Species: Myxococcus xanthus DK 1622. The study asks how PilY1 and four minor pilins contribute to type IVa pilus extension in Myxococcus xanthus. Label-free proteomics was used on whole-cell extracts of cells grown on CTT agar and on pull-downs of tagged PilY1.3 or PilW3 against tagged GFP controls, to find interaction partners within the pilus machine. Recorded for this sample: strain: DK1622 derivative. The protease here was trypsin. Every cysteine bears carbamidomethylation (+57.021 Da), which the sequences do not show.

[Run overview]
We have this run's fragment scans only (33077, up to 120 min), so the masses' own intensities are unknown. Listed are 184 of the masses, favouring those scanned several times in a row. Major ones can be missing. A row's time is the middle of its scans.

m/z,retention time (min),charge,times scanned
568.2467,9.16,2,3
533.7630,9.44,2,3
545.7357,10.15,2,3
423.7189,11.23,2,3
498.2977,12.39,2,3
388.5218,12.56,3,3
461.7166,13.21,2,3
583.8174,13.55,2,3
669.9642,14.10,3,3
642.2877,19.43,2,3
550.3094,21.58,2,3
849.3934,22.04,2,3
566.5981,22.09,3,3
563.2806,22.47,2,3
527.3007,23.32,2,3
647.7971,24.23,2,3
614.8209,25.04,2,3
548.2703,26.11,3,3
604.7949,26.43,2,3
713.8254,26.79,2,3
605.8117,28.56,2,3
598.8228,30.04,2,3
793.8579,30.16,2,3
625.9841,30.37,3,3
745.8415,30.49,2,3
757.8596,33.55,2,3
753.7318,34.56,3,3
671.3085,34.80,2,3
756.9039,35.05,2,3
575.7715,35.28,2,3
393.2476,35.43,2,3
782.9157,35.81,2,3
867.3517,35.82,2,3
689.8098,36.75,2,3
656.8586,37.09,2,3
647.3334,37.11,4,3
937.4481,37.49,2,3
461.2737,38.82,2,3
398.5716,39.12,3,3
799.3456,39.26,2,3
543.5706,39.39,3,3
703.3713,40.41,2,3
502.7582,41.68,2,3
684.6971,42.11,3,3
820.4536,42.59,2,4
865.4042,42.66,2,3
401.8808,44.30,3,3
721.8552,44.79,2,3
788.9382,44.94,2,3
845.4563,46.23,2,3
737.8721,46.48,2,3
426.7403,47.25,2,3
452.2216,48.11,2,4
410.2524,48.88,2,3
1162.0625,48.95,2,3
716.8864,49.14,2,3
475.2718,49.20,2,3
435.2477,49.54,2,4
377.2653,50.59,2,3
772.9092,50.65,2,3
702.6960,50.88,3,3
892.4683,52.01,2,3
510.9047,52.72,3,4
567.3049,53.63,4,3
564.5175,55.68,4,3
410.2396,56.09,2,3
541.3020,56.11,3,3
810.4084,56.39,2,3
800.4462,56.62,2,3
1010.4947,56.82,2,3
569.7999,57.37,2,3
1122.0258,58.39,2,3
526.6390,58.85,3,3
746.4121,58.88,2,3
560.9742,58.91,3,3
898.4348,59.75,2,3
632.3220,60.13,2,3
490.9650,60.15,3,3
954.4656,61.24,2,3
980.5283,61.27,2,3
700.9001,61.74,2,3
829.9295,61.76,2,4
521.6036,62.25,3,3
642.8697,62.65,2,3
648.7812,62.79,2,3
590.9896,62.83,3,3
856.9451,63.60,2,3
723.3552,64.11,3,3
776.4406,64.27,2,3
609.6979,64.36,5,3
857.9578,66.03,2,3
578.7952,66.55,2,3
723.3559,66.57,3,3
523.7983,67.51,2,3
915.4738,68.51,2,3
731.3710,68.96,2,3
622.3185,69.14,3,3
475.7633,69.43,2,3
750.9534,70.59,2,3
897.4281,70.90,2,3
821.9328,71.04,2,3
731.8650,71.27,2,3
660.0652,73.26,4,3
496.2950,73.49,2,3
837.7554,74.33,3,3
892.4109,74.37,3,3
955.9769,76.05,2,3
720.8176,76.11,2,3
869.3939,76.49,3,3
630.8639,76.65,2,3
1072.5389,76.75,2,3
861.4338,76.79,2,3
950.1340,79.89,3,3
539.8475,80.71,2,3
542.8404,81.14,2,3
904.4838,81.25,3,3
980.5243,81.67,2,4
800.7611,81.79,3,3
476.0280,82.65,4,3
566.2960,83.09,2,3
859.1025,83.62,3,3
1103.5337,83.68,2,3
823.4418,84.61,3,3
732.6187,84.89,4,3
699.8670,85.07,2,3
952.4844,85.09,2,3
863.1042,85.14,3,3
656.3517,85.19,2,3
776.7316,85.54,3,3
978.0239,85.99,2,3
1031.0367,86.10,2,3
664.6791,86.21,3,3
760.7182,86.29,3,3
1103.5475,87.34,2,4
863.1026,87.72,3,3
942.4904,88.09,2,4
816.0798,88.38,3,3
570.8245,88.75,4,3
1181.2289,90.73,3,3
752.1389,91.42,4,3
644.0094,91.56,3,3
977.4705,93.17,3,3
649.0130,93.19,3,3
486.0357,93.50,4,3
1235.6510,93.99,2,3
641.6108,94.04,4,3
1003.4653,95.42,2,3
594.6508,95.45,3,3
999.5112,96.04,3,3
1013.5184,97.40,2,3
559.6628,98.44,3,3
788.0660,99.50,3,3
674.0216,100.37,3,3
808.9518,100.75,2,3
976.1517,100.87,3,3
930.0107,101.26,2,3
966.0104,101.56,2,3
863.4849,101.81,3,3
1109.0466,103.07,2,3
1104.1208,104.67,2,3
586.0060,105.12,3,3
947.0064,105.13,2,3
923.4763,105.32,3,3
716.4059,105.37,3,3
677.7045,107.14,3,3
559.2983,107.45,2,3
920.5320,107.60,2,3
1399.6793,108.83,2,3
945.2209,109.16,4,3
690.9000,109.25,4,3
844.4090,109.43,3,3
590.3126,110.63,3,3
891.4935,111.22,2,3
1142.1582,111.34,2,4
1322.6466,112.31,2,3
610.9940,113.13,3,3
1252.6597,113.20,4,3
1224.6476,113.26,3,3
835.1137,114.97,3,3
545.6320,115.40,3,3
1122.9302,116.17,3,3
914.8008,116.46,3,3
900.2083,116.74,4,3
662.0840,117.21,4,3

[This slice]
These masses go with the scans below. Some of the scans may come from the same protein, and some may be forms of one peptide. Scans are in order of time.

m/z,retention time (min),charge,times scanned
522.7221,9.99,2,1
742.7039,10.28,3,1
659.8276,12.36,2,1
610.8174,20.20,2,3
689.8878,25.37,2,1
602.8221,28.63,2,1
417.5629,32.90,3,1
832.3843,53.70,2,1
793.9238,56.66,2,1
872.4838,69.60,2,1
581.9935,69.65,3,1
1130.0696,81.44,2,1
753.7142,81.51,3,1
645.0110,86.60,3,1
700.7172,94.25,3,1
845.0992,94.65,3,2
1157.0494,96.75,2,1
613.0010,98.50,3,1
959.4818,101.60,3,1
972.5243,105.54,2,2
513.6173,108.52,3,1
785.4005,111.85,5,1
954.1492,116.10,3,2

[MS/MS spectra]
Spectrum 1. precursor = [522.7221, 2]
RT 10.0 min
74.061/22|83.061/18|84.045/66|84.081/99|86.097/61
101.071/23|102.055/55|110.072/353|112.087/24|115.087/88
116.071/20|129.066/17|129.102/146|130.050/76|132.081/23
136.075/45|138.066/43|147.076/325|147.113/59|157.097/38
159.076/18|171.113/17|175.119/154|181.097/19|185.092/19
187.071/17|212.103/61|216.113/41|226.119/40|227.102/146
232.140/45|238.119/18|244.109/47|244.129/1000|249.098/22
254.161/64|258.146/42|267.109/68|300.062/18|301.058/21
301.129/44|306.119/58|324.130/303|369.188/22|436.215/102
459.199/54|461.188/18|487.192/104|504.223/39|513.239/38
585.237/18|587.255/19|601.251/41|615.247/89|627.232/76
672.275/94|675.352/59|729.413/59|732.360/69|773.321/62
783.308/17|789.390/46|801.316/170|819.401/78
Marked peaks:
* 84.05 = immonium E-H2O
* 101.07 = immonium Q
* 102.06 = immonium E
* 110.07 = immonium H
* 129.07 = y1-H2O
* 130.05 = y1-NH3
* 136.08 = immonium Y
* 147.08 = y1
* 159.08 = a2
* 187.07 = b2
* 226.12 = y2-H2O
* 227.10 = y2-NH3
* 244.13 = y2
* 301.13 = int. HY
* 306.12 = b3-H2O
* 324.13 = b3
* 459.20 = a4
* 487.19 = b4
* 587.26 = a5
* 615.25 = b5
* 672.28 = b6
* 773.32 = a7
* 783.31 = b7-H2O
* 801.32 = b7
First choice: DAHYQGEPQ [99%]
From: D-lysine 5,6-aminomutase, beta subunit (kamE, Q1D464)

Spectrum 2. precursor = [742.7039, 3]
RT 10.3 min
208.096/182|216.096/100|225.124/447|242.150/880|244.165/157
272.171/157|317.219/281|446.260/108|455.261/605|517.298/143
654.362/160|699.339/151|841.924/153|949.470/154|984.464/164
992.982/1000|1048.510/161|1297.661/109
Marked peaks:
* 216.10 = int. QS
* 225.12 = b2-NH3
* 242.15 = b2
* 317.22 = y3
* 446.26 = y4
* 517.30 = y5
* 654.36 = y6
* 949.47 = y16 2+
* 984.46 = y17-NH3 2+
* 992.98 = y17 2+
First choice: LQSTDEQKKEQEQHAEGLK [90%]
From: Chaperone protein HtpG (htpG, Q1CZI7)

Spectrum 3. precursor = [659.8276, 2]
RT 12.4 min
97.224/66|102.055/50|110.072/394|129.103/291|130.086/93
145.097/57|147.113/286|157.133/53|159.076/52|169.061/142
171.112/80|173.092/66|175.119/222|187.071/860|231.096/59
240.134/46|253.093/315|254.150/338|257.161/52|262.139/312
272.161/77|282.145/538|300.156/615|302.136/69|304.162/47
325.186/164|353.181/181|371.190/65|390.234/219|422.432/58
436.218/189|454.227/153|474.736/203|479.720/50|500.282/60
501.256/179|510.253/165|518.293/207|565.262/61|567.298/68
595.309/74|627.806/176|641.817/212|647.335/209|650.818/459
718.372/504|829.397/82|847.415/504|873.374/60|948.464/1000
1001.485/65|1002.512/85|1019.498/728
Marked peaks:
* 102.06 = a1
* 129.10 = y1-H2O
* 130.09 = y1-NH3
* 145.10 = int. AT-CO
* 147.11 = y1
* 159.08 = a2
* 169.06 = b2-H2O
* 171.11 = int. GL
* 173.09 = int. AT
* 187.07 = b2
* 231.10 = int. TE
* 257.16 = int. QK
* 262.14 = y2
* 272.16 = a3
* 282.15 = b3-H2O
* 300.16 = b3
* 302.14 = int. ATE
* 353.18 = b4-H2O
* 371.19 = b4
* 390.23 = y3
* 454.23 = b5-H2O
* 474.74 = y8 2+
* 500.28 = y4-H2O
* 510.25 = y9 2+
* 518.29 = y4
* 595.31 = y11 2+
* 647.34 = y5
* 650.82 = precursor-H2O 2+
* 718.37 = y6
* 829.40 = y7-H2O
* 847.42 = y7
* 948.46 = y8
* 1001.49 = y9-H2O
* 1019.50 = y9
First choice: EGLATEAEQKDK [99%]
From: Chaperone protein HtpG (htpG, Q1CZI7)

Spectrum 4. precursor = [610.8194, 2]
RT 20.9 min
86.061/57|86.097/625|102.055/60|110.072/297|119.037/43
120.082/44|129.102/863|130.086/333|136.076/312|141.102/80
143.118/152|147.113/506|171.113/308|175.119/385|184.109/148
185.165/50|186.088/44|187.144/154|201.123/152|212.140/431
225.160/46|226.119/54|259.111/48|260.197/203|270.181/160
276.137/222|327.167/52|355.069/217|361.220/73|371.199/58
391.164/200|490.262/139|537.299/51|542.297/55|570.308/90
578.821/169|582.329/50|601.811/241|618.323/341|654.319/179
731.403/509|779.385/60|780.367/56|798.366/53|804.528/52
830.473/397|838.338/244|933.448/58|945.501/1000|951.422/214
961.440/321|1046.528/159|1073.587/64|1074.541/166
Marked peaks:
* 86.10 = immonium L/I
* 102.06 = immonium E
* 175.12 = y1
* 212.14 = b2-CH4SO
* 259.11 = b2-NH3
* 276.14 = b2
* 327.17 = b3-CH4SO
* 361.22 = y3
* 391.16 = b3
* 490.26 = y4
* 537.30 = y9 2+
* 578.82 = precursor-CH4SO 2+
* 601.81 = precursor-H2O 2+
* 618.32 = y5
* 731.40 = y6
* 830.47 = y7
* 945.50 = y8
* 1046.53 = b9
* 1073.59 = y9
First choice: M[+15.9949]KDVLQESVR [99%]
From: Chaperone protein HtpG (htpG, Q1CZI7)

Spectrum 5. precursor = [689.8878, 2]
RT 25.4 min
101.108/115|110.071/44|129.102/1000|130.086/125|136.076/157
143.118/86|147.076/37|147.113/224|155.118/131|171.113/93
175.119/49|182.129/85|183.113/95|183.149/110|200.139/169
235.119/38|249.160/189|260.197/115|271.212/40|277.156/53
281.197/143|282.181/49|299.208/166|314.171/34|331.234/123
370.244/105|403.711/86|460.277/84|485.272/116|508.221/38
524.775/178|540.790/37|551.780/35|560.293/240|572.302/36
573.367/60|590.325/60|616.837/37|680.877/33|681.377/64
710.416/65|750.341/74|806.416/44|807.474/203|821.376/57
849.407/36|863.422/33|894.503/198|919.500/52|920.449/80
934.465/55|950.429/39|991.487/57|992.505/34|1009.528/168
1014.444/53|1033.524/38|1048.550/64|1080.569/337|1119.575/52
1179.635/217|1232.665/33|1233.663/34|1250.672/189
Marked peaks:
* 101.11 = a1
* 110.07 = immonium H
* 129.10 = y1-H2O
* 130.09 = y1-NH3
* 143.12 = int. AV-CO
* 147.11 = y1
* 171.11 = int. AV
* 182.13 = b2-H2O
* 183.11 = b2-NH3
* 200.14 = b2
* 235.12 = int. PH
* 260.20 = y2
* 271.21 = a3
* 281.20 = b3-H2O
* 282.18 = b3-NH3
* 299.21 = b3
* 314.17 = int. LEA
* 331.23 = y3
* 370.24 = b4
* 403.71 = b8 2+
* 460.28 = y4
* 485.27 = b5
* 524.78 = b10 2+
* 540.79 = y10 2+
* 551.78 = b11-NH3 2+
* 560.29 = b11 2+
* 572.30 = b6
* 590.33 = y11 2+
* 616.84 = b12 2+
* 680.88 = precursor-H2O 2+
* 681.38 = precursor-NH3 2+
* 710.42 = y6
* 806.42 = b8
* 807.47 = y7
* 894.50 = y8
* 919.50 = b9
* 992.51 = y9-NH3
* 1009.53 = y9
* 1048.55 = b10
* 1080.57 = y10
* 1119.58 = b11
* 1179.64 = y11
* 1232.67 = b12
* 1233.66 = b12 isotope
* 1250.67 = y12
First choice: KAVADSPHLEALK [99%]
From: Chaperone protein HtpG (htpG, Q1CZI7)

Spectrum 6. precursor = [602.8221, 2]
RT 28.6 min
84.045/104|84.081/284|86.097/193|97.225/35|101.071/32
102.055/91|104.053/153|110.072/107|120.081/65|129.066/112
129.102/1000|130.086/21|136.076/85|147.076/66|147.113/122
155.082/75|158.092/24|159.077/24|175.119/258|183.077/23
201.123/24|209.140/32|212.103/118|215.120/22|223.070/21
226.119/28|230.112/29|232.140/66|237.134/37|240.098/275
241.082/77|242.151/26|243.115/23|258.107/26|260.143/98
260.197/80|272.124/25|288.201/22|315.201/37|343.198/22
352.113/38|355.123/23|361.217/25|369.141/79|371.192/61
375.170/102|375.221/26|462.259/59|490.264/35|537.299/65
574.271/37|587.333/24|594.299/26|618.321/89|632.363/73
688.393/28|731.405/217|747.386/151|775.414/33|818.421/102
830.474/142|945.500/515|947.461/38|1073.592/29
Against scan 4, this peptide measures about 15.99 Da lighter. Recurring here: that scan's y3, y4, y5, y6, y7, y8, y9 and y9 2+. Shifted by that mass: that scan's b2 to 260.14, b3 to 375.17.
Marked peaks:
* 84.05 = immonium E-H2O
* 84.08 = immonium K-NH3
* 86.10 = immonium L/I
* 101.07 = immonium Q
* 102.06 = immonium E
* 104.05 = immonium M
* 158.09 = y1-NH3
* 175.12 = y1
* 243.12 = b2-NH3
* 260.14 = b2
* 343.20 = int. KDV
* 361.22 = y3
* 371.19 = int. LQE
* 375.17 = b3
* 490.26 = y4
* 537.30 = y9 2+
* 618.32 = y5
* 731.41 = y6
* 830.47 = y7
* 945.50 = y8
* 1073.59 = y9
First choice: MKDVLQESVR [99%]
From: Chaperone protein HtpG (htpG, Q1CZI7)

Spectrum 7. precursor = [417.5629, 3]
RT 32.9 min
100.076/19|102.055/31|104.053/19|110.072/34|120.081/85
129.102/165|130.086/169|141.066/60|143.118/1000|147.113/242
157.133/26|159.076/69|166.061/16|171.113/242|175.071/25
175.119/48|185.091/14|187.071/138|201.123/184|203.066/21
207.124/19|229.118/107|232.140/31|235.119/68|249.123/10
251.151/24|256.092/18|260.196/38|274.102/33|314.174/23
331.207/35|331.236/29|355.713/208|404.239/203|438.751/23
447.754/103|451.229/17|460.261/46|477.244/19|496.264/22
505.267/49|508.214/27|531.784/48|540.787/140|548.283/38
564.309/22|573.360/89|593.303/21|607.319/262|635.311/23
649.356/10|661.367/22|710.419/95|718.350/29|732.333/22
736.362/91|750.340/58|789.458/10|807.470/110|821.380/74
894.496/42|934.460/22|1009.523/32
Relative to scan 5, the neutral mass is about 128.09 Da lighter. Recurring here: that scan's y1, y2, y3, y6, y7, y8, y9 and y10 2+. Shifted by that mass: scan 5's b3 to 171.11 (b2 here).
Marked peaks:
* 102.06 = immonium E
* 110.07 = immonium H
* 129.10 = y1-H2O
* 130.09 = y1-NH3
* 143.12 = a2
* 147.11 = y1
* 159.08 = int. AD-CO
* 171.11 = b2
* 175.07 = int. DS-CO
* 185.09 = int. SP
* 187.07 = int. AD
* 203.07 = int. DS
* 207.12 = int. PH-CO
* 235.12 = int. PH
* 251.15 = int. HL
* 256.09 = int. ADS-H2O
* 260.20 = y2
* 274.10 = int. ADS
* 331.24 = y3
* 355.71 = y6 2+
* 404.24 = y7 2+
* 438.75 = y8-H2O 2+
* 447.75 = y8 2+
* 451.23 = int. HLEA
* 477.24 = int. PHLE
* 496.26 = y9-H2O 2+
* 505.27 = y9 2+
* 531.78 = y10-H2O 2+
* 540.79 = y10 2+
* 548.28 = int. PHLEA
* 573.36 = y5
* 661.37 = int. PHLEAL
* 710.42 = y6
* 789.46 = y7-H2O
* 807.47 = y7
* 894.50 = y8
* 1009.52 = y9
First choice: AVADSPHLEALK [99%]
From: Chaperone protein HtpG (htpG, Q1CZI7)

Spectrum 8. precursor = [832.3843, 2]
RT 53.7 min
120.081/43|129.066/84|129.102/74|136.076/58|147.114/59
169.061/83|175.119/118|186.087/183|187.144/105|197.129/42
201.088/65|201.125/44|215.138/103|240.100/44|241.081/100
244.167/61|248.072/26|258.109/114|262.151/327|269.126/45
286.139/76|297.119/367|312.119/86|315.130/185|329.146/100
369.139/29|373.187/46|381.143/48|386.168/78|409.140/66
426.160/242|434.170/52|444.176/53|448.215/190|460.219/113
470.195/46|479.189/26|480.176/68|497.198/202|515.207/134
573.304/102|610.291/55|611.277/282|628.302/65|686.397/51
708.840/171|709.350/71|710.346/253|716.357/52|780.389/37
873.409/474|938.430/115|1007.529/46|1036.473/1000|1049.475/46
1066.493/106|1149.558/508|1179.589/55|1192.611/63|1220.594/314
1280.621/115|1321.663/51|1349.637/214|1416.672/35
Marked peaks:
* 136.08 = immonium Y
* 169.06 = b2-H2O
* 175.12 = y1
* 186.09 = int. GQ
* 201.09 = int. EA
* 258.11 = int. QE
* 262.15 = y2
* 297.12 = b3-H2O
* 315.13 = b3
* 329.15 = int. QEA
* 373.19 = y3-H2O
* 386.17 = int. GQEA
* 426.16 = b4-H2O
* 444.18 = b4
* 448.22 = y4
* 497.20 = b5-H2O
* 515.21 = b5
* 611.28 = y5
* 710.35 = y6
* 873.41 = y7
* 1036.47 = y8
* 1149.56 = y9
* 1220.59 = y10
* 1349.64 = y11
First choice: EGQEAIYYVYGESR [99%]
From: Chaperone protein HtpG (htpG, Q1CZI7)

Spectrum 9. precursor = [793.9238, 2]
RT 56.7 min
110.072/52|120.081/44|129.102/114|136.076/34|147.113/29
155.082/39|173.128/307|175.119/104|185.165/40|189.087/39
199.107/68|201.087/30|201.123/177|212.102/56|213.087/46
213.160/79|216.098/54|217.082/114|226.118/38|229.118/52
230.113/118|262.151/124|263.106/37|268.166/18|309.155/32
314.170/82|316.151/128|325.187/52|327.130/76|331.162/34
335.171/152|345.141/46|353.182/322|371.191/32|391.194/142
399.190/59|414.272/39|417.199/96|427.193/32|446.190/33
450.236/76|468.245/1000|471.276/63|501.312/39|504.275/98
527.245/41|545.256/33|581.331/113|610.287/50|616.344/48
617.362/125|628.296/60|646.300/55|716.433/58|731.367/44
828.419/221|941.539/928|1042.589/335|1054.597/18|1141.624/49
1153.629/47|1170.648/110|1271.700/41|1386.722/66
Marked peaks:
* 173.13 = a2
* 175.12 = y1
* 185.17 = int. VL-CO
* 189.09 = int. DT-CO
* 199.11 = int. TP
* 201.12 = b2
* 212.10 = int. TQ-H2O
* 213.16 = int. VL
* 217.08 = int. DT
* 226.12 = int. PQ
* 229.12 = int. LD
* 230.11 = int. TQ
* 262.15 = y2
* 316.15 = b3
* 325.19 = int. PQV
* 327.13 = int. DTQ-H2O
* 331.16 = int. TQT
* 345.14 = int. DTQ
* 391.19 = y3
* 399.19 = b4-H2O
* 417.20 = b4
* 446.19 = int. DTQT
* 471.28 = y8 2+
* 504.28 = y4
* 527.25 = b5-H2O
* 545.26 = b5
* 617.36 = y5
* 628.30 = b6-H2O
* 646.30 = b6
* 716.43 = y6
* 941.54 = y8
* 1042.59 = y9
* 1153.63 = y10-NH3
* 1170.65 = y10
* 1271.70 = y11
* 1386.72 = y12
First choice: SLDTQTPQVLIESR [99%]
From: Type IV pilus secretin PilQ (pilQ, Q1D0B4)

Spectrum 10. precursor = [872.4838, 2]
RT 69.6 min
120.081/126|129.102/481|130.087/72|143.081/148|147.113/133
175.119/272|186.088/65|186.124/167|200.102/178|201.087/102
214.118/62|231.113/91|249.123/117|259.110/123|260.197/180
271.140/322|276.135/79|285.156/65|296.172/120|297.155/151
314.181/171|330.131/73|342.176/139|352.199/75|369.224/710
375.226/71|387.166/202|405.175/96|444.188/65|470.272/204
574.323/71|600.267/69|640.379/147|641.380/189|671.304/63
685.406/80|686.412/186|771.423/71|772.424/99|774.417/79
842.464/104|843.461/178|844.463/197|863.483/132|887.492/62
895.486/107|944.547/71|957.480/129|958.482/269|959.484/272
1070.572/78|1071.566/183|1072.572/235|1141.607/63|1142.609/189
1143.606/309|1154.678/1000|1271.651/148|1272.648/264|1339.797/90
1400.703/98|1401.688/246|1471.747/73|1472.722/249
Marked peaks:
* 120.08 = immonium F
* 129.10 = y1-H2O
* 130.09 = y1-NH3
* 147.11 = y1
* 249.12 = a2
* 259.11 = b2-H2O
* 260.20 = y2
* 314.18 = int. QGK
* 375.23 = y3
* 387.17 = b3-H2O
* 405.18 = b3
* 444.19 = b4-H2O
* 574.32 = y5
* 863.48 = precursor-H2O 2+
* 944.55 = y9
* 1154.68 = y11
* 1339.80 = y13
First choice: EFQGKPLVSALQADLK [90%]
From: Chaperone protein HtpG (htpG, Q1CZI7)

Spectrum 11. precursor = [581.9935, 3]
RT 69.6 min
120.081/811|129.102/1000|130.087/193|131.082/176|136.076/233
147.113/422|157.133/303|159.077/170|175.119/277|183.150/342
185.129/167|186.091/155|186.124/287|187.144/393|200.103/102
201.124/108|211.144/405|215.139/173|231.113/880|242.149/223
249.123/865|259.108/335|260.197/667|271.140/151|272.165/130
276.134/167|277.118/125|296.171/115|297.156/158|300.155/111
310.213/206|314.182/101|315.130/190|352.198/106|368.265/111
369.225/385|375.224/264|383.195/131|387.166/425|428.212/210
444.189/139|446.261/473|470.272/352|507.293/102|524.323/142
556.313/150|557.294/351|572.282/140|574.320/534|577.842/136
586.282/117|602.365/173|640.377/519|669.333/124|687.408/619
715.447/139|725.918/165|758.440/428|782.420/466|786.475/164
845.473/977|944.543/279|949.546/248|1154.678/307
Same neutral mass as scan 10, in a different charge state and at about the same time. Shared peaks include that scan's y1, y2, y3, y5, y9 and y11.
Marked peaks:
* 120.08 = immonium F
* 129.10 = y1-H2O
* 130.09 = y1-NH3
* 131.08 = int. SA-CO
* 147.11 = y1
* 157.13 = int. AL-CO
* 159.08 = int. SA
* 183.15 = int. PL-CO
* 185.13 = int. AL
* 186.12 = int. GK
* 200.10 = int. QA
* 211.14 = int. PL
* 242.15 = int. LQ
* 249.12 = a2
* 259.11 = b2-H2O
* 260.20 = y2
* 276.13 = int. FQ
* 277.12 = b2
* 300.16 = int. ADL
* 310.21 = int. PLV
* 314.18 = int. QGK
* 315.13 = int. QAD
* 375.22 = y3
* 387.17 = b3-H2O
* 428.21 = int. LQAD
* 444.19 = b4-H2O
* 446.26 = y4
* 556.31 = y5-H2O
* 557.29 = y5-NH3
* 572.28 = b5-H2O
* 574.32 = y5
* 577.84 = y11 2+
* 669.33 = b6-H2O
* 687.41 = y6
* 725.92 = y14-NH3 2+
* 758.44 = y7
* 782.42 = b7-H2O
* 845.47 = y8
* 944.54 = y9
* 1154.68 = y11
First choice: EFQGKPLVSALQADLK [99%]
From: Chaperone protein HtpG (htpG, Q1CZI7)
Probably co-isolated: AAQAEEALDAMGLTPPR (3+, m/z 580.96): y1 175.12, b3 271.14, y3 369.23, y4 470.27, y6 640.38

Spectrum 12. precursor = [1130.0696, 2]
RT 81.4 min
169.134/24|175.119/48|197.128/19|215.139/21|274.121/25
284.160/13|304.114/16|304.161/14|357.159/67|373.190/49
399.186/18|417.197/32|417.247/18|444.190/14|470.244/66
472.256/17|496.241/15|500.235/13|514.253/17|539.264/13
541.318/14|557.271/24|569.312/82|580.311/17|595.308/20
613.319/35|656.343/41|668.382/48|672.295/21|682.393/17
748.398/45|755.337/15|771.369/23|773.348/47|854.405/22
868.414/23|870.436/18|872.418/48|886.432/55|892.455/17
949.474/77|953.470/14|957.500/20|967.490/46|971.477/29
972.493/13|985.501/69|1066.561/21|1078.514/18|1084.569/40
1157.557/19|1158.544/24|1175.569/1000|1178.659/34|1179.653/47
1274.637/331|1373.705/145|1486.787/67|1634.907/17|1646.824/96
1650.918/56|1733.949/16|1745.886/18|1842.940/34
Marked peaks:
* 175.12 = y1
* 197.13 = b2-H2O
* 215.14 = b2
* 274.12 = int. CL
* 284.16 = int. SPV
* 304.11 = int. TDS
* 304.16 = y2
* 357.16 = int. PVC
* 373.19 = int. VCL
* 399.19 = b4-H2O
* 417.20 = b4
* 417.25 = y3
* 444.19 = int. SPVC
* 470.24 = int. PVCL
* 472.26 = int. VCLV
* 496.24 = b5-H2O
* 514.25 = b5
* 569.31 = int. PVCLV
* 580.31 = y4
* 595.31 = b6-H2O
* 613.32 = b6
* 668.38 = int. PVCLVV
* 748.40 = y6
* 755.34 = b7-H2O
* 773.35 = b7
* 886.43 = b8
* 892.46 = y8
* 949.47 = y9
* 967.49 = b9-H2O
* 985.50 = b9
* 1066.56 = b10-H2O
* 1078.51 = y10
* 1084.57 = b10
* 1157.56 = y11-H2O
* 1158.54 = y11-NH3
* 1175.57 = y11
* 1274.64 = y12
* 1373.71 = y13
* 1486.79 = y14
* 1646.82 = y15
* 1745.89 = y16
* 1842.94 = y17
First choice: LTDSPVCLVVPEGGSPAYLER [99%]
From: Chaperone protein HtpG (htpG, Q1CZI7)

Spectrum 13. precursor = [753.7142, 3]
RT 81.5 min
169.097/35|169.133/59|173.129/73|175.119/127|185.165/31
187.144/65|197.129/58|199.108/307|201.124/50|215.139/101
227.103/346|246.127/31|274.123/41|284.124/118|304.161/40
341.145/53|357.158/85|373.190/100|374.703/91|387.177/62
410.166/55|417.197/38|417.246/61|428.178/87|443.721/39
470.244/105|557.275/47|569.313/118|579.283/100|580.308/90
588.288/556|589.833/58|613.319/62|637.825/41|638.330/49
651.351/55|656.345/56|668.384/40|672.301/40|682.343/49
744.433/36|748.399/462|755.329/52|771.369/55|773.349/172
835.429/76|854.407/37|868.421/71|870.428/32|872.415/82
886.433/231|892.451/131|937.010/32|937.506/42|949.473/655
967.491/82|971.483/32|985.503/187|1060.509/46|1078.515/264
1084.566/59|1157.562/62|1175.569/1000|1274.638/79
The same neutral mass as scan 12, at another charge and at about the same time. The peaks in common include scan 12's y3, y4, y6, y8, y9, y10, y11 and y12.
Marked peaks:
* 169.10 = int. PA
* 175.12 = y1
* 187.14 = a2
* 197.13 = b2-H2O
* 199.11 = int. PE-CO
* 215.14 = b2
* 227.10 = int. PE
* 246.13 = int. CL-CO
* 274.12 = int. CL
* 284.12 = int. PEG
* 304.16 = y2
* 341.15 = int. PEGG
* 357.16 = int. PVC
* 373.19 = int. VCL
* 374.70 = y6 2+
* 417.20 = b4
* 417.25 = y3
* 428.18 = int. PEGGS
* 470.24 = int. PVCL
* 569.31 = int. PVCLV
* 579.28 = y11-H2O 2+
* 580.31 = y4
* 588.29 = y11 2+
* 613.32 = b6
* 637.83 = y12 2+
* 638.33 = y12 2+ isotope
* 651.35 = y5
* 668.38 = int. PVCLVV
* 682.34 = y19 3+
* 748.40 = y6
* 773.35 = b7
* 835.43 = y7
* 868.42 = b8-H2O
* 886.43 = b8
* 892.45 = y8
* 949.47 = y9
* 967.49 = b9-H2O
* 985.50 = b9
* 1060.51 = y10-H2O
* 1078.52 = y10
* 1084.57 = b10
* 1157.56 = y11-H2O
* 1175.57 = y11
* 1274.64 = y12
First choice: LTDSPVCLVVPEGGSPAYLER [99%]
From: Chaperone protein HtpG (htpG, Q1CZI7)

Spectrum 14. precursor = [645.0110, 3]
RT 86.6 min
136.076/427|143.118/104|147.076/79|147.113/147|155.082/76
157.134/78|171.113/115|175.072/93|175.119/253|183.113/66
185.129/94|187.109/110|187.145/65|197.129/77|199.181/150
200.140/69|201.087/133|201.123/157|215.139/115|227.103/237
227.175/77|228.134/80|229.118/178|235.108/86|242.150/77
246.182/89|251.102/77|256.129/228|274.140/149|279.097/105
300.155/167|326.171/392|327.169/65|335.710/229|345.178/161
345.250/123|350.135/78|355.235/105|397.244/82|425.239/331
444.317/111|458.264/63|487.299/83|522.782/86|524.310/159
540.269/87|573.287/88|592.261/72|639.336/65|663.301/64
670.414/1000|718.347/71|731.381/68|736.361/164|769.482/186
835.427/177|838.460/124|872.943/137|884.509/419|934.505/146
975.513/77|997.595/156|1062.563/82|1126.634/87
Marked peaks:
* 136.08 = immonium Y
* 143.12 = int. VA-CO
* 147.08 = a2
* 147.11 = y1
* 157.13 = int. AL-CO
* 171.11 = int. VA
* 175.07 = b2
* 185.13 = int. AL
* 187.11 = int. SV
* 197.13 = int. VP
* 201.09 = int. AE
* 201.12 = int. LD-CO
* 227.10 = int. PE
* 229.12 = int. LD
* 235.11 = int. YA
* 246.18 = y2
* 251.10 = int. DY-CO
* 256.13 = b3-H2O
* 274.14 = b3
* 279.10 = int. DY
* 300.16 = int. ALD
* 326.17 = int. VPE
* 327.17 = b4-H2O
* 335.71 = y6 2+
* 345.18 = b4
* 345.25 = y3
* 350.14 = int. DYA
* 425.24 = int. IDVP
* 444.32 = y4
* 458.26 = b5
* 524.31 = int. PEVVV
* 573.29 = b6
* 639.34 = precursor-NH3 3+
* 670.41 = y6
* 718.35 = b7-H2O
* 736.36 = b7
* 769.48 = y7
* 884.51 = y8
* 997.60 = y9
* 1126.63 = y10
First choice: SSVALDYAEIDVPEVVVK [99%]
From: D-lysine 5,6-aminomutase, beta subunit (kamE, Q1D464)

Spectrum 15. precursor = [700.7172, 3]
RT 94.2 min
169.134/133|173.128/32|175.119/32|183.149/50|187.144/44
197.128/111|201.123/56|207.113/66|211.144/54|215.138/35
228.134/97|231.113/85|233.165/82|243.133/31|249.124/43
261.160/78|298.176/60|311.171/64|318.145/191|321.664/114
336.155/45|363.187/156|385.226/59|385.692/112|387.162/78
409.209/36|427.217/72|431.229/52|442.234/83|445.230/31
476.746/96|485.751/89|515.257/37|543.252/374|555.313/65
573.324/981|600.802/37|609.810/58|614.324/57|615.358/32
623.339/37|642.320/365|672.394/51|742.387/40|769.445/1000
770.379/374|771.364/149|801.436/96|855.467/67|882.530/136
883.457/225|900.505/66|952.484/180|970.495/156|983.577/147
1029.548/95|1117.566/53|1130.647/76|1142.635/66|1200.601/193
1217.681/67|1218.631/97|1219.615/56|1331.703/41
Marked peaks:
* 169.13 = int. PV-CO
* 173.13 = int. LS-CO
* 183.15 = int. LP-CO
* 187.14 = int. TL-CO
* 197.13 = int. PV
* 201.12 = int. LS
* 211.14 = int. LP
* 215.14 = int. TL
* 228.13 = int. VQ
* 231.11 = int. FT-H2O
* 249.12 = int. FT
* 298.18 = int. PLS
* 318.15 = int. SFT-H2O
* 321.66 = b6 2+
* 336.16 = int. SFT
* 363.19 = y3
* 385.23 = y7 2+
* 385.69 = b7 2+
* 387.16 = b3
* 427.22 = int. PLSE
* 442.23 = b8 2+
* 476.75 = b9-H2O 2+
* 485.75 = b9 2+
* 515.26 = a5
* 543.25 = b5
* 555.31 = y5-H2O
* 573.32 = y5
* 600.80 = b11-H2O 2+
* 609.81 = b11 2+
* 614.32 = a6
* 623.34 = int. PVPLSE
* 642.32 = b6
* 672.39 = y6
* 742.39 = a7
* 769.45 = y7
* 770.38 = b7
* 855.47 = a8
* 882.53 = y8
* 883.46 = b8
* 952.48 = b9-H2O
* 970.50 = b9
* 983.58 = y9
* 1117.57 = b10
* 1130.65 = y10
* 1200.60 = b11-H2O
* 1217.68 = y11
* 1331.70 = b12
First choice: RDDGVVQLSFTLPVPLSEK [99%]
From: D-lysine 5,6-aminomutase, beta subunit (kamE, Q1D464)

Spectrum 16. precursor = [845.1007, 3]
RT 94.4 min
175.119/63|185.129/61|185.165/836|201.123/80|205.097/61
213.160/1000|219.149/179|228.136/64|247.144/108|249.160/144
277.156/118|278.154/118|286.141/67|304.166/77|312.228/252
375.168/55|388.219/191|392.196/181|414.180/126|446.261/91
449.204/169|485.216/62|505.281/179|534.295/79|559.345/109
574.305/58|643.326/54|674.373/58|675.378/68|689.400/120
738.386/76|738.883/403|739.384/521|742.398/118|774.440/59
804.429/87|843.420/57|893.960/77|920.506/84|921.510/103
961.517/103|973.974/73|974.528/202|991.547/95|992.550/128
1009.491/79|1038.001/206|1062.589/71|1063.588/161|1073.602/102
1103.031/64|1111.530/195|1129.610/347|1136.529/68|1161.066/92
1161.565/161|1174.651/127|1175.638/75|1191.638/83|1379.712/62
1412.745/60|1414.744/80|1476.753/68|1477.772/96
Marked peaks:
* 185.13 = int. AI
* 185.17 = a2
* 201.12 = int. TV
* 205.10 = int. FG
* 213.16 = b2
* 219.15 = int. VF-CO
* 228.14 = int. LN
* 247.14 = int. VF
* 278.15 = y2
* 286.14 = int. GID
* 304.17 = int. VFG
* 312.23 = b3
* 375.17 = y3-NH3
* 392.20 = y3
* 505.28 = y4
* 689.40 = y6
* 804.43 = y7
* 843.42 = y16 2+
* 893.96 = y17 2+
* 973.97 = y18 2+
* 974.53 = y9
* 1009.49 = y19 2+
* 1038.00 = y20 2+
* 1073.60 = y10
* 1103.03 = y21-NH3 2+
* 1111.53 = y21 2+
* 1161.07 = y22 2+
* 1161.57 = y22 2+ isotope
* 1174.65 = y11
* 1412.75 = y13
First choice: IVVFGACTGTDTHTVGIDAILNMK [99%]
From: D-lysine 5,6-aminomutase, beta subunit (kamE, Q1D464)
Probably co-isolated: VLPGMQAAFVDIGLEK (2+, m/z 844.46): y4 446.26, y5 559.35, y6 674.37, y8 920.51, y9 991.55, y10 1062.59

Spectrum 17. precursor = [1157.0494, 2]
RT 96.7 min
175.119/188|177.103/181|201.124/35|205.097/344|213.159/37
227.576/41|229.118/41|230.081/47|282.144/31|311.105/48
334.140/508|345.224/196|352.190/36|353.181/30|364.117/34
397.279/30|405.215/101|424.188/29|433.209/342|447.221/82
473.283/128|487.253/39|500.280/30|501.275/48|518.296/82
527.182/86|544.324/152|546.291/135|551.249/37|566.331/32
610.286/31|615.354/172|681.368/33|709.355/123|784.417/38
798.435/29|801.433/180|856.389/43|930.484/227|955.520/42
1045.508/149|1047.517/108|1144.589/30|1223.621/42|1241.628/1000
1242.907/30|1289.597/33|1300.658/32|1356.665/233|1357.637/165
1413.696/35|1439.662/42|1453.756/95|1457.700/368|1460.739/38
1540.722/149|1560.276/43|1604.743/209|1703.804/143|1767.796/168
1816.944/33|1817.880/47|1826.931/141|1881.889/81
Marked peaks:
* 175.12 = y1
* 177.10 = a2
* 201.12 = int. EV-CO
* 205.10 = b2
* 213.16 = int. VL
* 229.12 = int. EV
* 311.11 = int. YM[+15.9949]
* 334.14 = b3
* 345.22 = y3
* 364.12 = int. M[+15.9949]TD
* 405.22 = a4
* 424.19 = int. LYM[+15.9949]
* 433.21 = b4
* 473.28 = y4
* 518.30 = a5
* 527.18 = int. YM[+15.9949]TD
* 544.32 = y5
* 546.29 = b5
* 615.35 = y6
* 709.36 = b6
* 784.42 = y7-NH3
* 801.43 = y7
* 856.39 = b7
* 930.48 = y8
* 1045.51 = y9
* 1144.59 = y10
* 1223.62 = y11-H2O
* 1241.63 = y11
* 1356.67 = y12
* 1457.70 = y13
* 1604.74 = y14
* 1703.80 = y15-CH4SO
* 1767.80 = y15
First choice: GFEVLYM[+15.9949]TDPVDEWAAQGLR [99%]
From: Chaperone protein HtpG (htpG, Q1CZI7)

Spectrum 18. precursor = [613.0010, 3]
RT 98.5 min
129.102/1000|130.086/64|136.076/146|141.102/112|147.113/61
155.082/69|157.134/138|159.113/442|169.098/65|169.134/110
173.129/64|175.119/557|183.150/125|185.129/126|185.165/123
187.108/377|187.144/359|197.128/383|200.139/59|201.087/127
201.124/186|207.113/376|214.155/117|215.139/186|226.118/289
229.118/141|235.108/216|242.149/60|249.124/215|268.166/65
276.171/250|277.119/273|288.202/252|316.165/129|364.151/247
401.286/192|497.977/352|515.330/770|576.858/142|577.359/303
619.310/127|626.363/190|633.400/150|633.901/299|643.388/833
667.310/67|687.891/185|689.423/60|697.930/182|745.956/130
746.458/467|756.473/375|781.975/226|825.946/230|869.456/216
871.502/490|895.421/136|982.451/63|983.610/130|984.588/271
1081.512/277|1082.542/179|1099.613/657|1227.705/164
Marked peaks:
* 159.11 = a2
* 169.10 = b2-H2O
* 175.12 = y1
* 187.11 = b2
* 201.12 = int. DI-CO
* 207.11 = int. SF-CO
* 214.16 = int. IQ-CO
* 229.12 = int. DI
* 235.11 = int. SF
* 242.15 = int. IQ
* 249.12 = int. FE-CO
* 276.17 = int. FK
* 277.12 = int. FE
* 288.20 = y2
* 316.17 = b3-H2O
* 364.15 = int. SFE
* 401.29 = y3
* 515.33 = y4
* 626.36 = y5-NH3
* 643.39 = y5
* 687.89 = y11 2+
* 756.47 = y6
* 825.95 = y13 2+
* 869.46 = y14 2+
* 871.50 = y7
* 984.59 = y8
* 1081.51 = b9
* 1099.61 = y9
* 1227.71 = y10
First choice: VSFEFKDIDIQNLLR [99%]
From: Type IV pilus secretin PilQ (pilQ, Q1D0B4)

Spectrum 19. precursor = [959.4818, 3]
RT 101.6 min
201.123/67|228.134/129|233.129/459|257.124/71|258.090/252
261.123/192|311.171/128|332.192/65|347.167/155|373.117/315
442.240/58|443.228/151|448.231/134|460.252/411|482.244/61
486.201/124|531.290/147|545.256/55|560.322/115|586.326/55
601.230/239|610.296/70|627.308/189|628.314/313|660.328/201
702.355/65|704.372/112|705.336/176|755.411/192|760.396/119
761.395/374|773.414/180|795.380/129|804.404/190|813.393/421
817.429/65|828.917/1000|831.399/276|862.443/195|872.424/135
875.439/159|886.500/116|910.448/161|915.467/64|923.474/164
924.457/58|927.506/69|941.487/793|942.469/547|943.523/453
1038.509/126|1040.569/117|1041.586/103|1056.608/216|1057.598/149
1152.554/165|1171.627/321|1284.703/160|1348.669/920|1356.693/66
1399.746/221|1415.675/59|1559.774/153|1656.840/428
Marked peaks:
* 201.12 = b2
* 311.17 = b3-H2O
* 448.23 = y4
* 545.26 = y5-H2O
* 705.34 = y7
* 804.40 = y8
* 875.44 = y9
* 924.46 = b8-H2O
* 942.47 = b8
* 1038.51 = y10
* 1152.55 = y11
* 1348.67 = y13
* 1415.68 = b12
First choice: SLQQQEDLM[+15.9949]VNLLPVNYAVAADMAAR [90%]
From: Type IV pilus secretin PilQ (pilQ, Q1D0B4)

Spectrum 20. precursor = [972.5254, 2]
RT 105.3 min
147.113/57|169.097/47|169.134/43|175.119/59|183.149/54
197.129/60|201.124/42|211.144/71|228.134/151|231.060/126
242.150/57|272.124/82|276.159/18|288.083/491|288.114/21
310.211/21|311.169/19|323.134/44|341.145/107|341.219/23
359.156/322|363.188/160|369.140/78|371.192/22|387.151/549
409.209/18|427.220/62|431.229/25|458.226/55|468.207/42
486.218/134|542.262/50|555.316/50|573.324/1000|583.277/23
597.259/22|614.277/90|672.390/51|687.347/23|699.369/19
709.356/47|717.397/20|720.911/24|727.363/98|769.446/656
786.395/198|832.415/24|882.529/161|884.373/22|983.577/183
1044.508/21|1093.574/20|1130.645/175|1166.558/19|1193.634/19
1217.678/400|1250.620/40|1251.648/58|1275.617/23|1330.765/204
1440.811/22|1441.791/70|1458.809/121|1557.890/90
Relative to scan 15, the neutral mass is about 156.09 Da lighter. Recurring here: scan 15's y3, y5, y6, y7, y8, y9, y10 and y11. Shifted by that mass: scan 15's b5 to 387.15 (b4 here), b6 to 486.22 (b5 here), b7 to 614.28 (b6 here), b8 to 727.36 (b7 here).
Marked peaks:
* 147.11 = y1
* 169.13 = int. PV-CO
* 183.15 = int. LP-CO
* 197.13 = int. PV
* 201.12 = int. LS
* 211.14 = int. LP
* 228.13 = int. VQ
* 231.06 = b2
* 242.15 = int. QL
* 272.12 = int. DGV
* 288.08 = b3
* 310.21 = int. LPV
* 341.22 = int. VQL
* 359.16 = a4
* 363.19 = y3
* 369.14 = b4-H2O
* 371.19 = int. DGVV
* 387.15 = b4
* 427.22 = int. PLSE
* 458.23 = a5
* 468.21 = b5-H2O
* 486.22 = b5
* 555.32 = y5-H2O
* 573.32 = y5
* 614.28 = b6
* 672.39 = y6
* 699.37 = a7
* 709.36 = b7-H2O
* 720.91 = y13-H2O 2+
* 727.36 = b7
* 769.45 = y7
* 882.53 = y8
* 983.58 = y9
* 1044.51 = b10-H2O
* 1130.65 = y10
* 1217.68 = y11
* 1330.77 = y12
* 1440.81 = y13-H2O
* 1441.79 = y13-NH3
* 1458.81 = y13
* 1557.89 = y14
First choice: DDGVVQLSFTLPVPLSEK [90%]
From: D-lysine 5,6-aminomutase, beta subunit (kamE, Q1D464)

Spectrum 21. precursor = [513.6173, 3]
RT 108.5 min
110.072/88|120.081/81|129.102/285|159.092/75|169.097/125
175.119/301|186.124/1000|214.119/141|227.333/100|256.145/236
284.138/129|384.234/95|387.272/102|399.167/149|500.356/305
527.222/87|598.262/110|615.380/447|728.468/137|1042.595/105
Marked peaks:
* 159.09 = immonium W
* 175.12 = y1
* 186.12 = a2
* 214.12 = b2
* 256.15 = int. PW-CO
* 284.14 = int. PW
* 387.27 = y3
* 399.17 = int. PWD
* 500.36 = y4
* 527.22 = int. PWDQ
* 598.26 = int. PWDQA
* 615.38 = y5
* 728.47 = y6
* 1042.60 = y9
First choice: NVPWDQALDLVLR [99%]
From: Type IV pilus secretin PilQ (pilQ, Q1D0B4)

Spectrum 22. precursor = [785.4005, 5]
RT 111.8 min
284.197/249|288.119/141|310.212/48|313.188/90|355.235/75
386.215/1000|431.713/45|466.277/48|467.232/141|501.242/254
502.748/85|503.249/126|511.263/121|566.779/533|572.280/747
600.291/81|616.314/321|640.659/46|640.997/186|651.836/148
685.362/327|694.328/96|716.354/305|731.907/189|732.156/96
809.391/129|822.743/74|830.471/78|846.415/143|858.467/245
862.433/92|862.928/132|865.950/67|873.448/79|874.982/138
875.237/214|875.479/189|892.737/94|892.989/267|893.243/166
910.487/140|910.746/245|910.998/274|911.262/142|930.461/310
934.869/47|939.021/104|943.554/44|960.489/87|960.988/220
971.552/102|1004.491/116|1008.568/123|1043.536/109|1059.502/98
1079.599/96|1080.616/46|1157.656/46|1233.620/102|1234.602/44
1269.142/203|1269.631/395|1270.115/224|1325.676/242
Marked peaks:
* 288.12 = int. TEG
* 313.19 = int. QAL
* 386.22 = y3
* 431.71 = b8 2+
* 467.23 = b9 2+
* 501.24 = y4
* 502.75 = b10 2+
* 566.78 = b11 2+
* 572.28 = y5
* 616.31 = b12 2+
* 651.84 = b13 2+
* 685.36 = y6
* 694.33 = b6
* 716.35 = b14 2+
* 809.39 = b15 2+
* 822.74 = b22 3+
* 846.42 = b23 3+
* 862.43 = b8
* 865.95 = b16 2+
* 873.45 = y8
* 930.46 = y9
* 1004.49 = b10
* 1043.54 = b19 2+
* 1059.50 = y10
* 1233.62 = b22 2+
* 1269.14 = b23 2+
* 1325.68 = b24 2+
First choice: AVHDRDPAAAQVAEWIELLHDQALLTEGSTIADPNR [99%]
From: Chaperone protein HtpG (htpG, Q1CZI7)

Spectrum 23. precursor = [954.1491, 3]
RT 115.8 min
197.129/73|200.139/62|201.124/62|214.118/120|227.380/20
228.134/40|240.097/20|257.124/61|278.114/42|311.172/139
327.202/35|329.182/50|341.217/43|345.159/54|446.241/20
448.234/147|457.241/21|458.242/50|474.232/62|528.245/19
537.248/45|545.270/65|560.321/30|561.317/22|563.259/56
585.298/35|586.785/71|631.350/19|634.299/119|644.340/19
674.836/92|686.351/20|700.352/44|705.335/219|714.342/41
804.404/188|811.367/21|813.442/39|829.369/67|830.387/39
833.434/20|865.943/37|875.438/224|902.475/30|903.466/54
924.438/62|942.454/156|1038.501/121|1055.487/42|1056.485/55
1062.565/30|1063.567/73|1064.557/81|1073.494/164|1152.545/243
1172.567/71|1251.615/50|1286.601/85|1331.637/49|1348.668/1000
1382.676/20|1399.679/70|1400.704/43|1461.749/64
Compared with scan 19, this peptide measures about 16.00 Da lighter. The peaks in common include scan 19's b8, y4, y7, y8, y9, y10, y11 and y13. Moved by the same mass: that scan's b12 to 1399.68.
Marked peaks:
* 197.13 = int. PV
* 200.14 = int. NL-CO
* 201.12 = b2
* 214.12 = int. VN
* 228.13 = int. NL
* 257.12 = int. QQ
* 278.11 = int. NY
* 311.17 = b3-H2O
* 327.20 = int. VNL
* 329.18 = b3
* 341.22 = int. NLL
* 345.16 = int. MVN
* 448.23 = y4
* 457.24 = b4
* 458.24 = int. LMVN
* 474.23 = int. PVNY
* 545.27 = int. PVNYA
* 563.26 = y5
* 585.30 = b5
* 634.30 = y6
* 644.34 = int. PVNYAV
* 674.84 = y13 2+
* 686.35 = a6
* 705.34 = y7
* 714.34 = b6
* 804.40 = y8
* 829.37 = b7
* 875.44 = y9
* 924.44 = b8-H2O
* 942.45 = b8
* 1038.50 = y10
* 1055.49 = b9-H2O
* 1056.49 = b9-H2O isotope
* 1073.49 = b9
* 1152.55 = y11
* 1172.57 = b10
* 1251.62 = y12
* 1286.60 = b11
* 1331.64 = y13-NH3
* 1348.67 = y13
* 1399.68 = b12
* 1461.75 = y14
First choice: SLQQQEDLMVNLLPVNYAVAADMAAR [99%]
From: Type IV pilus secretin PilQ (pilQ, Q1D0B4)

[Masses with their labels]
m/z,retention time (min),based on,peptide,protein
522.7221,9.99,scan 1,DAHYQGEPQ,kamE
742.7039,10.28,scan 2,LQSTDEQKKEQEQHAEGLK,htpG
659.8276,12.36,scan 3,EGLATEAEQKDK,htpG
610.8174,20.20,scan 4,M[+15.9949]KDVLQESVR,htpG
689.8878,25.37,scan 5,KAVADSPHLEALK,htpG
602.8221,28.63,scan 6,MKDVLQESVR,htpG
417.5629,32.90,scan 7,AVADSPHLEALK,htpG
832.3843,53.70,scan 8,EGQEAIYYVYGESR,htpG
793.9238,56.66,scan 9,SLDTQTPQVLIESR,pilQ
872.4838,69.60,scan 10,EFQGKPLVSALQADLK,htpG
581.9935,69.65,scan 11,EFQGKPLVSALQADLK,htpG
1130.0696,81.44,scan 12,LTDSPVCLVVPEGGSPAYLER,htpG
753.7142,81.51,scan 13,LTDSPVCLVVPEGGSPAYLER,htpG
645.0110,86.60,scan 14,SSVALDYAEIDVPEVVVK,kamE
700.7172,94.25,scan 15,RDDGVVQLSFTLPVPLSEK,kamE
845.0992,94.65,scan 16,IVVFGACTGTDTHTVGIDAILNMK,kamE
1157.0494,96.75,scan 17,GFEVLYM[+15.9949]TDPVDEWAAQGLR,htpG
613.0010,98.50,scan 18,VSFEFKDIDIQNLLR,pilQ
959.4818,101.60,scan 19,SLQQQEDLM[+15.9949]VNLLPVNYAVAADMAAR,pilQ
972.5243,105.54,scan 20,DDGVVQLSFTLPVPLSEK,kamE
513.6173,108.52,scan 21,NVPWDQALDLVLR,pilQ
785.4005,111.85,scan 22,AVHDRDPAAAQVAEWIELLHDQALLTEGSTIADPNR,htpG
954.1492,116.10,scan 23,SLQQQEDLMVNLLPVNYAVAADMAAR,pilQ

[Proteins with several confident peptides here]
- Scans 1, 14, 15, 16 and 20: 5 peptides of D-lysine 5,6-aminomutase, beta subunit (kamE, Q1D464). These scans cover residues 16-34, 72-89, 108-131 and 253-261 of its 261 residues.
- Scans 2, 3, 4, 5, 6, 7, 8, 10, 11, 12, 13, 17 and 22: 10 peptides of Chaperone protein HtpG (htpG, Q1CZI7). These scans cover residues 392-403, 430-456, 459-513, 519-528, 536-556 and 588-623 of its 654 residues.
- Scans 9, 18, 19, 21 and 23: 4 peptides of Type IV pilus secretin PilQ (pilQ, Q1D0B4). These scans cover residues 482-496, 522-534, 568-593 and 631-644 of its 901 residues.